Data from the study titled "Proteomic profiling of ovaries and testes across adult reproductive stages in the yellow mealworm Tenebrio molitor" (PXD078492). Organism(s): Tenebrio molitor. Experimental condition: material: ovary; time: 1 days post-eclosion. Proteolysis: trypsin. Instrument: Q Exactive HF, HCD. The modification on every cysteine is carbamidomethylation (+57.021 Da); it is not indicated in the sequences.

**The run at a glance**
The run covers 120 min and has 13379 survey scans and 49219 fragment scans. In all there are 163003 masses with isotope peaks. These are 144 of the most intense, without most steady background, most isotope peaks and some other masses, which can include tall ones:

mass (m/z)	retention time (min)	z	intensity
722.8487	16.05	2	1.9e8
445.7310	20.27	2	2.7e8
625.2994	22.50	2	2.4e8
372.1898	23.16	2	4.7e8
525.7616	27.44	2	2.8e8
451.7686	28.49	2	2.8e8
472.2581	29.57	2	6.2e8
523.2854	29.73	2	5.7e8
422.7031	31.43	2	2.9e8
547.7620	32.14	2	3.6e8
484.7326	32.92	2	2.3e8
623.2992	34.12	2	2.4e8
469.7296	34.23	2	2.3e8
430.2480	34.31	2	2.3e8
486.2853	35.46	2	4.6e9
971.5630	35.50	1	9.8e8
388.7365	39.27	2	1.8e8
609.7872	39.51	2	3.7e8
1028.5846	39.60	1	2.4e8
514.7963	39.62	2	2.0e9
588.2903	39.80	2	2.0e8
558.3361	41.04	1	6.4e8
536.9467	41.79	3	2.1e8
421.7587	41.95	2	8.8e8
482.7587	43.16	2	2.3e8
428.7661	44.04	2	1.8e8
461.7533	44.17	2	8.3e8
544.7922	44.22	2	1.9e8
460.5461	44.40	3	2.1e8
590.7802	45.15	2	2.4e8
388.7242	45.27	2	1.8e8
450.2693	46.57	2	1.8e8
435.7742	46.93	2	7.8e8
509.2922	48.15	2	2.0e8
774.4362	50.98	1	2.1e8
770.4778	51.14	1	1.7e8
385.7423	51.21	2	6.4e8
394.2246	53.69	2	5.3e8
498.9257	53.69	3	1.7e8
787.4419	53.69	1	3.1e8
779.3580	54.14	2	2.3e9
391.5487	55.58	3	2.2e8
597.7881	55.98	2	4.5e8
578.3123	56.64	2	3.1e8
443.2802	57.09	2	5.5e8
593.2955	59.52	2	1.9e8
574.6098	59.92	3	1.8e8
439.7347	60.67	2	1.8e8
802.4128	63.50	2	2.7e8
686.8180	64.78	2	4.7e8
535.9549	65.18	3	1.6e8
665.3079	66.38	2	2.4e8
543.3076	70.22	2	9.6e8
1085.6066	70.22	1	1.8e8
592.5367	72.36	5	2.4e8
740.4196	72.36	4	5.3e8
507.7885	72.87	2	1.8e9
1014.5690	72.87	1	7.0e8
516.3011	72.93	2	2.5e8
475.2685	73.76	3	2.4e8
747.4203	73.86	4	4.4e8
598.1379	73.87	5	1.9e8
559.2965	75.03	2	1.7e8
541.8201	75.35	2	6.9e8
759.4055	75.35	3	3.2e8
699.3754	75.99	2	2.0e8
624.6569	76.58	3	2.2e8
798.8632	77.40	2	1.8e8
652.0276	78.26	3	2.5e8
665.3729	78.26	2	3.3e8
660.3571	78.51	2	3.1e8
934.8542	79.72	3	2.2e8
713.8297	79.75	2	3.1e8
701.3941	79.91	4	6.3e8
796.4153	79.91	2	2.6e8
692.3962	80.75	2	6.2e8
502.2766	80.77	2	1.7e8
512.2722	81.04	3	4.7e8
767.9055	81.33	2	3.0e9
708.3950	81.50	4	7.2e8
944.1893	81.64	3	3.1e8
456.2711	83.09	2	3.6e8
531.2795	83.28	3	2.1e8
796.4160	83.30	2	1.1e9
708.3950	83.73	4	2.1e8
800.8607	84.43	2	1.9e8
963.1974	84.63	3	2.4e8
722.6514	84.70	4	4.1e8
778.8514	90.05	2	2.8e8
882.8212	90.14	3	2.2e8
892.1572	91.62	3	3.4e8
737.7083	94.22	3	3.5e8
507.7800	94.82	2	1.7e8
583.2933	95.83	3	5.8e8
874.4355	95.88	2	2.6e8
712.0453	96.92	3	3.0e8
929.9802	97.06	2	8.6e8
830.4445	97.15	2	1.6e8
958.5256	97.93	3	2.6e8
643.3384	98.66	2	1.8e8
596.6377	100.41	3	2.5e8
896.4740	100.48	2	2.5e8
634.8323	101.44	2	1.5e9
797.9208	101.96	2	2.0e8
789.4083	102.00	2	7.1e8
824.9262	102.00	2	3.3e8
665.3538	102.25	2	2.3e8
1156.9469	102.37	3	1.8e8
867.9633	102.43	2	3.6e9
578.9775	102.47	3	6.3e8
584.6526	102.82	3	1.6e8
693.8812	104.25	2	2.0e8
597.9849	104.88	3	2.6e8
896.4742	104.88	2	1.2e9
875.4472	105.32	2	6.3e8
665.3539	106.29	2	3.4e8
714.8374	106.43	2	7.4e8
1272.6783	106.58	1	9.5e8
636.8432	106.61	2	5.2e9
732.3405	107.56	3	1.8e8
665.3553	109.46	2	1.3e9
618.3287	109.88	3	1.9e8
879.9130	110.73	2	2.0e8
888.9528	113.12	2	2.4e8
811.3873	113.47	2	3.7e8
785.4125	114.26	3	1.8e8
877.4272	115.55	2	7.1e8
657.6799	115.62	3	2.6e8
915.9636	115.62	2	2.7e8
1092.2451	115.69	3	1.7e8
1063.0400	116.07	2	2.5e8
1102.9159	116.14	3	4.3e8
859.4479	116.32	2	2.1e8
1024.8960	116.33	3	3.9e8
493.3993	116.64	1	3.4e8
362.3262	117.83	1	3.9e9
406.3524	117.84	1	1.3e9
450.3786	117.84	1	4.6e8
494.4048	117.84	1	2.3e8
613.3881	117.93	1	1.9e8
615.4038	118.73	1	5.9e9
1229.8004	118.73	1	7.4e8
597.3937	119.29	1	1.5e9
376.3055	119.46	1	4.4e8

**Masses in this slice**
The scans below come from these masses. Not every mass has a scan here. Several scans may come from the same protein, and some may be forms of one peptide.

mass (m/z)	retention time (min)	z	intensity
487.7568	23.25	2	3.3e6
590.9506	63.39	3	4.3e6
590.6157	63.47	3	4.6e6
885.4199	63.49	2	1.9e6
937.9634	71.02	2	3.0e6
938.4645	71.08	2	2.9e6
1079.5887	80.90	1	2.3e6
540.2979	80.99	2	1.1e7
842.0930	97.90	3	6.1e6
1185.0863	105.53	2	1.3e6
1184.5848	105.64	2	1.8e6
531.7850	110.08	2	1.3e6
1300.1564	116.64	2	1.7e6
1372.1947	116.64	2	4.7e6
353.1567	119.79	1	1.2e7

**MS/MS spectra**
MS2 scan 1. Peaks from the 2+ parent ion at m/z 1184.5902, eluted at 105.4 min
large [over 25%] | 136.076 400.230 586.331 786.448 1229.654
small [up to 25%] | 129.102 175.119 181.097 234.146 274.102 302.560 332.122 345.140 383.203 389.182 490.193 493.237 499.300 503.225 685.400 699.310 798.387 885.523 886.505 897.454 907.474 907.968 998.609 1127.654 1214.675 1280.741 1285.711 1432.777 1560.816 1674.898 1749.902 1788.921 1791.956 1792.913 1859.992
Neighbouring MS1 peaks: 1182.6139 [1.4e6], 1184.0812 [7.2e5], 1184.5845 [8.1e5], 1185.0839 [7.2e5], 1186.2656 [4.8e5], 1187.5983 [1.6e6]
Fragment assignments: 175.119 -> y1, 400.230 -> y3, 499.300 -> y4, 586.331 -> y5, 685.400 -> y6, 786.448 -> y7, 885.523 -> y8, 998.609 -> y9, 1127.654 -> y10, 1214.675 -> y11, 1285.711 -> y12, 1432.777 -> y13, 1674.898 -> y15, 1788.921 -> y16, 274.102 -> b3, 345.140 -> b4, 383.203 -> y3-NH3, 490.193 -> b5-H2O, 136.076 -> Imm-Y
Proposed peptide: SADAYANNQFASELVTVSVPQR isolated at M+1
Confidence: very high, 99%

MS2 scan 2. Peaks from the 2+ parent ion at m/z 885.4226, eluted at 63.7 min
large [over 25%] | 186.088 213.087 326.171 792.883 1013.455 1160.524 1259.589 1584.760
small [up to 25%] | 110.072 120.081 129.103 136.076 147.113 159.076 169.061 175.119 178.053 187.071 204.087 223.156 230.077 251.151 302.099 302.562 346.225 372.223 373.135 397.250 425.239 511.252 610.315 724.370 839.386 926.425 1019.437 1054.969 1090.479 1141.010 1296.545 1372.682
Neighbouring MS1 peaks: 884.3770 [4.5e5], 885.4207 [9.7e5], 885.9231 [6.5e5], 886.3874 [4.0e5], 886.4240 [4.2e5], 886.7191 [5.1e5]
Fragment assignments: 175.119 -> y1, 724.370 -> y5, 839.386 -> y6, 926.425 -> y7, 1013.455 -> y8, 1160.524 -> y9, 1259.589 -> y10, 1372.682 -> y11, 1584.760 -> y13, 792.883 -> y13++, 186.088 -> b2, 511.252 -> b5, 610.315 -> b6, 169.061 -> b2-NH3, 213.087 -> internal-PD, 326.171 -> internal-PDL, 425.239 -> internal-PDLV, 120.081 -> Imm-F, 136.076 -> Imm-Y
Proposed peptide: GQPDLVFSSDEEYKR
Confidence: very high, 99%

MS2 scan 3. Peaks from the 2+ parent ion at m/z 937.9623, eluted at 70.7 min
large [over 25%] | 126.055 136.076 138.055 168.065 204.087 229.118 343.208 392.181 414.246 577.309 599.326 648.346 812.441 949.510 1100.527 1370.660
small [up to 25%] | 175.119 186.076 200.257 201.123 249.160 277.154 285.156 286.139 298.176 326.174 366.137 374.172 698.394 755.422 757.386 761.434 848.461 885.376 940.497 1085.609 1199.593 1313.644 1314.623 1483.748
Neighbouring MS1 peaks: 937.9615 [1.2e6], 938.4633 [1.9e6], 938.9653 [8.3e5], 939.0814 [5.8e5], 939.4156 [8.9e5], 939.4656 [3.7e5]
Fragment assignments: 175.119 -> y1, 343.208 -> y3, 414.246 -> y4, 599.326 -> y6, 698.394 -> y7, 755.422 -> y8, 812.441 -> y9, 940.497 -> y10, 1100.527 -> y11, 1199.593 -> y12, 1313.644 -> y13, 1370.660 -> y14, 1483.748 -> y15, 229.118 -> b2, 392.181 -> b3, 374.172 -> b3-H2O, 757.386 -> b7-H2O, 201.123 -> a2, 249.160 -> internal-YL-CO, 277.154 -> internal-YL, 285.156 -> internal-LGN, 136.076 -> Imm-Y
Proposed peptide: EVYLGNVCQGGVGQAPAR
Confidence: very high, 99%

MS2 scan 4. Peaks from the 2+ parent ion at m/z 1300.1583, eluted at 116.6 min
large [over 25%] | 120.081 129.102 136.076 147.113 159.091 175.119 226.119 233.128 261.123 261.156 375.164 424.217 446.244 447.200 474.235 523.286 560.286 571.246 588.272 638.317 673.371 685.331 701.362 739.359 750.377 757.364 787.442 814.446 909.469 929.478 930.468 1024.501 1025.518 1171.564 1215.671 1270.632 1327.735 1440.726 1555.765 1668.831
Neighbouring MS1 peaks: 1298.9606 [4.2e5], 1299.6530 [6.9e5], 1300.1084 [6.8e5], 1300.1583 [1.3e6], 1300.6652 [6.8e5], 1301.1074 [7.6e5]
Fragment assignments: 147.113 -> y1, 261.156 -> y2, 424.217 -> y3, 523.286 -> y4, 638.317 -> y5, 739.359 -> y6, 909.469 -> y8, 1024.501 -> y9, 1171.564 -> y10, 1270.632 -> y11, 1440.726 -> y13, 1555.765 -> y14, 1668.831 -> y15, 930.468 -> b10, 129.102 -> y1-H2O, 685.331 -> b8-H2O, 233.128 -> internal-PY-CO, 261.123 -> internal-PY, 375.164 -> internal-PYGG, 474.235 -> internal-PYGGV, 120.081 -> Imm-F, 136.076 -> Imm-Y
Proposed peptide: GATPYGGVNLIDGIVFDGLTDVYNK isolated at M+1
Confidence: very high, 99%

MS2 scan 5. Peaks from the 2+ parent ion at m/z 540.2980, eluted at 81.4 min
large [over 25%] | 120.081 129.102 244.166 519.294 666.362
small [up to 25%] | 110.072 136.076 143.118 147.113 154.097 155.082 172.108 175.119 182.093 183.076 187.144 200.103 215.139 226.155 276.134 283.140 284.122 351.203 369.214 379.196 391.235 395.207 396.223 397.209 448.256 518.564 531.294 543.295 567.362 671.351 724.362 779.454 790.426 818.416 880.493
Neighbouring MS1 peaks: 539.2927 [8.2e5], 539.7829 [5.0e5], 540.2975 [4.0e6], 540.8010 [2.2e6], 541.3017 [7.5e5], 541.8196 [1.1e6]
Fragment assignments: 147.113 -> y1, 244.166 -> y2, 391.235 -> y3, 448.256 -> y4, 519.294 -> y5, 666.362 -> y6, 880.493 -> y8, 200.103 -> b2, 129.102 -> y1-H2O, 226.155 -> y2-H2O, 182.093 -> b2-H2O, 183.076 -> b2-NH3, 283.140 -> b3-H2O, 284.122 -> b3-NH3, 396.223 -> b4-H2O, 397.209 -> b4-NH3, 543.295 -> b5-H2O, 671.351 -> b7-H2O, 818.416 -> b8-H2O, 172.108 -> a2, 531.294 -> parent-H2O++, 187.144 -> internal-TI-CO, 215.139 -> internal-TI, 276.134 -> internal-FAG, 120.081 -> Imm-F
Proposed peptide: QATIFAGFPK
Confidence: very high, 99%

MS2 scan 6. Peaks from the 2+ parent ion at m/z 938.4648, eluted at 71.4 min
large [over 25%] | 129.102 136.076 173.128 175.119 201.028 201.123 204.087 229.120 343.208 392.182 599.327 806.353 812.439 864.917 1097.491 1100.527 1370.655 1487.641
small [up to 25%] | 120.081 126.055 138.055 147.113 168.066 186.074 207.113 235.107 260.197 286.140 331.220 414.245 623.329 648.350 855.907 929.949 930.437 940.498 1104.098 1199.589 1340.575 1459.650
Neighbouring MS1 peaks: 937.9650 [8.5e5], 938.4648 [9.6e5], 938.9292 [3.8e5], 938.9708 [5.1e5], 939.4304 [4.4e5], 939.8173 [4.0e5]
Fragment assignments: 175.119 -> y1, 343.208 -> y3, 414.245 -> y4, 599.327 -> y6, 812.439 -> y9, 940.498 -> y10, 1100.527 -> y11, 1199.589 -> y12, 1370.655 -> y14, 229.120 -> b2, 392.182 -> b3, 864.917 -> y17-NH3++, 201.123 -> a2, 136.076 -> Imm-Y
Proposed peptide: EVYLGNVCQGGVGQAPAR isolated at M+1
Confidence: very high, 99%

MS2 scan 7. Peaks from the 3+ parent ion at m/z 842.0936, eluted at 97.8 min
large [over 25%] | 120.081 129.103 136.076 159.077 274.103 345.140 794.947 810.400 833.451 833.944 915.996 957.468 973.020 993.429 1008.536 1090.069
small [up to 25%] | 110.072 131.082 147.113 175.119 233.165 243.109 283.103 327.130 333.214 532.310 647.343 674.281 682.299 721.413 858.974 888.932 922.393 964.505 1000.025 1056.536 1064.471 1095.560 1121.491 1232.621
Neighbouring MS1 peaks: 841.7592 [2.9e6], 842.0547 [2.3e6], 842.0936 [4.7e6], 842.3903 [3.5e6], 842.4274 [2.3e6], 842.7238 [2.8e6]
Fragment assignments: 175.119 -> y1, 721.413 -> y13++, 794.947 -> y14++, 858.974 -> y15++, 915.996 -> y16++, 973.020 -> y17++, 1008.536 -> y18++, 1090.069 -> y19++, 159.077 -> b2, 274.103 -> b3, 345.140 -> b4, 964.505 -> y17-NH3++, 1000.025 -> y18-NH3++, 327.130 -> b4-H2O, 131.082 -> a2, 243.109 -> internal-NQ, 120.081 -> Imm-F, 136.076 -> Imm-Y
Proposed peptide: SADAYANNQFASELVTVSVPQRR isolated at M+1
Confidence: high, 90%

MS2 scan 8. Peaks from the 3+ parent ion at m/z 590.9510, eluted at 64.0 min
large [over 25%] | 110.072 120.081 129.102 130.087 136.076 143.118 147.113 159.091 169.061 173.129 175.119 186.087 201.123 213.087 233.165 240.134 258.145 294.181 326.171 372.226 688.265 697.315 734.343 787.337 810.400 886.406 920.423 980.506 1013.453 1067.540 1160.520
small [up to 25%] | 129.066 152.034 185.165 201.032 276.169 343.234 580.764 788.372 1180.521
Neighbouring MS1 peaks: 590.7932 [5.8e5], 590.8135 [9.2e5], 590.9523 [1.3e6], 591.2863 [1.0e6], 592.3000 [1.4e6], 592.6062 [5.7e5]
Fragment assignments: 175.119 -> y1, 1013.453 -> y8, 1160.520 -> y9, 580.764 -> y9++, 186.087 -> b2, 169.061 -> b2-NH3, 326.171 -> internal-PDL, 120.081 -> Imm-F, 136.076 -> Imm-Y
Proposed peptide: GQPDLVFSSDEEYKR isolated at M+1
Confidence: high, 85%

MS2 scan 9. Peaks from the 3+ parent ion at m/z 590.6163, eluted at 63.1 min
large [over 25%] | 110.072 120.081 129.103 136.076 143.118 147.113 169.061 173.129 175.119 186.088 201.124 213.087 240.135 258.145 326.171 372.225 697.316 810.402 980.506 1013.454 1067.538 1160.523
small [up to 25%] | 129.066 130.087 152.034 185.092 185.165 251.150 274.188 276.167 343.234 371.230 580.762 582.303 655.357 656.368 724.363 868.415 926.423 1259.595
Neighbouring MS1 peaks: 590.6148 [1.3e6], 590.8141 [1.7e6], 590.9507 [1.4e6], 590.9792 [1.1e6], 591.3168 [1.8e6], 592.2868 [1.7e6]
The same neutral mass as scan 2, at another charge. The peaks in common include scan 2's b2, y1, y5, y7, y8, y9 and y10.
Fragment assignments: 175.119 -> y1, 724.363 -> y5, 926.423 -> y7, 1013.454 -> y8, 1160.523 -> y9, 580.762 -> y9++, 1259.595 -> y10, 186.088 -> b2, 169.061 -> b2-NH3, 326.171 -> internal-PDL, 120.081 -> Imm-F, 136.076 -> Imm-Y
Proposed peptide: GQPDLVFSSDEEYKR
Confidence: very high, 99%

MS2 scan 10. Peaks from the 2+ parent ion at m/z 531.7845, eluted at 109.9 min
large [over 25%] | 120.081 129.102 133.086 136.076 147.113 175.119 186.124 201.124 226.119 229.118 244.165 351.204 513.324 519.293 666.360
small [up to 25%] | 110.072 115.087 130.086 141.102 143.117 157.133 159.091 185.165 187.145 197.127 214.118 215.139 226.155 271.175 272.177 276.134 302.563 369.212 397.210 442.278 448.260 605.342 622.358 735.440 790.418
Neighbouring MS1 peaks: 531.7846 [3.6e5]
Against scan 5, this peptide measures about 17.03 Da lighter. Recurring here: scan 5's y1, y2, y4, y5 and y6.
Fragment assignments: 147.113 -> y1, 244.165 -> y2, 448.260 -> y4, 519.293 -> y5, 666.360 -> y6, 397.210 -> b4, 129.102 -> y1-H2O, 130.086 -> y1-NH3, 226.155 -> y2-H2O, 369.212 -> a4, 276.134 -> internal-FAG, 120.081 -> Imm-F
Proposed peptide: (pyro)-QATIFAGFPK
Confidence: very high, 99%

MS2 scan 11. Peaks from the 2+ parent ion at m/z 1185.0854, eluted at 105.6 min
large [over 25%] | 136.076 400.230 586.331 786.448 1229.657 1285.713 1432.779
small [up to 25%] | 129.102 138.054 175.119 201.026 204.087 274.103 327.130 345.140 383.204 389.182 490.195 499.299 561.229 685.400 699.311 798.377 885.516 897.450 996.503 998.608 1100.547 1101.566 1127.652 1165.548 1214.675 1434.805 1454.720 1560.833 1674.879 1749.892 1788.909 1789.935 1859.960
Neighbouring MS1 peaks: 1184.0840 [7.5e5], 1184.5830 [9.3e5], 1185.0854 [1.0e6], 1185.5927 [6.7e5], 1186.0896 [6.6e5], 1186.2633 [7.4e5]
Fragment assignments: 175.119 -> y1, 400.230 -> y3, 499.299 -> y4, 586.331 -> y5, 685.400 -> y6, 786.448 -> y7, 885.516 -> y8, 998.608 -> y9, 1127.652 -> y10, 1214.675 -> y11, 1285.713 -> y12, 1432.779 -> y13, 1560.833 -> y14, 1674.879 -> y15, 1788.909 -> y16, 1859.960 -> y17, 274.103 -> b3, 345.140 -> b4, 383.204 -> y3-NH3, 327.130 -> b4-H2O, 490.195 -> b5-H2O, 561.229 -> b6-H2O, 136.076 -> Imm-Y
Proposed peptide: SADAYANNQFASELVTVSVPQR isolated at M+2
Confidence: very high, 99%

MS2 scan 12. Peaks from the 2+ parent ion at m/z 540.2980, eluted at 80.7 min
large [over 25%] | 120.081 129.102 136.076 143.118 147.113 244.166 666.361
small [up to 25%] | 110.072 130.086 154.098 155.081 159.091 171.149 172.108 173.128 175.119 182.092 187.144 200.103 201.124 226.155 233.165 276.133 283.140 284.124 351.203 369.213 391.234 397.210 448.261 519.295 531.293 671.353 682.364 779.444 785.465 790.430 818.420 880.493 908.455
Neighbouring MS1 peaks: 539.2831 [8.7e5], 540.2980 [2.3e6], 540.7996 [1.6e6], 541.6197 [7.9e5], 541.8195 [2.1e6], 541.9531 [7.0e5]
The same precursor as scan 5. The peaks in common include that scan's b2, y1, y2, y3, y5, y6 and y8.
Fragment assignments: 147.113 -> y1, 244.166 -> y2, 391.234 -> y3, 519.295 -> y5, 666.361 -> y6, 779.444 -> y7, 880.493 -> y8, 200.103 -> b2, 129.102 -> y1-H2O, 130.086 -> y1-NH3, 226.155 -> y2-H2O, 182.092 -> b2-H2O, 283.140 -> b3-H2O, 284.124 -> b3-NH3, 397.210 -> b4-NH3, 671.353 -> b7-H2O, 818.420 -> b8-H2O, 172.108 -> a2, 531.293 -> parent-H2O++, 276.133 -> internal-FAG, 120.081 -> Imm-F
Proposed peptide: QATIFAGFPK
Confidence: very high, 99%

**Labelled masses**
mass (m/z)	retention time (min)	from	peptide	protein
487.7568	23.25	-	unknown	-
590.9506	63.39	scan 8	GQPDLVFSSDEEYKR isolated at M+1	acetyl-CoA C-acetyltransferase (A0A8J6H6D4)
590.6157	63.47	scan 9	GQPDLVFSSDEEYKR	acetyl-CoA C-acetyltransferase (A0A8J6H6D4)
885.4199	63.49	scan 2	GQPDLVFSSDEEYKR	acetyl-CoA C-acetyltransferase (A0A8J6H6D4)
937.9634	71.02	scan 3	EVYLGNVCQGGVGQAPAR	acetyl-CoA C-acetyltransferase (A0A8J6H6D4)
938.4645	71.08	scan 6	EVYLGNVCQGGVGQAPAR isolated at M+1	acetyl-CoA C-acetyltransferase (A0A8J6H6D4)
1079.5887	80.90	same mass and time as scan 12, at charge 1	QATIFAGFPK	acetyl-CoA C-acetyltransferase (A0A8J6H6D4)
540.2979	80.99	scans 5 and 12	QATIFAGFPK	acetyl-CoA C-acetyltransferase (A0A8J6H6D4)
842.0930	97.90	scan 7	SADAYANNQFASELVTVSVPQRR isolated at M+1	acetyl-CoA C-acetyltransferase (A0A8J6H6D4)
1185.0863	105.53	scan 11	SADAYANNQFASELVTVSVPQR isolated at M+2	acetyl-CoA C-acetyltransferase (A0A8J6H6D4)
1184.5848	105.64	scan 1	SADAYANNQFASELVTVSVPQR isolated at M+1	acetyl-CoA C-acetyltransferase (A0A8J6H6D4)
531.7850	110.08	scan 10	(pyro)-QATIFAGFPK	acetyl-CoA C-acetyltransferase (A0A8J6H6D4)
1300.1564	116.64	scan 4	GATPYGGVNLIDGIVFDGLTDVYNK isolated at M+1	acetyl-CoA C-acetyltransferase (A0A8J6H6D4)
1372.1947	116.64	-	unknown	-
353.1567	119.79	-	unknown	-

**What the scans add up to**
- Scans 1, 2, 3, 4, 5, 6, 7, 8, 9, 10, 11 and 12: 6 peptides of acetyl-CoA C-acetyltransferase (GEV33_013889, A0A8J6H6D4). These scans cover residues 72-99, 150-174 and 206-243 of its 1481 residues.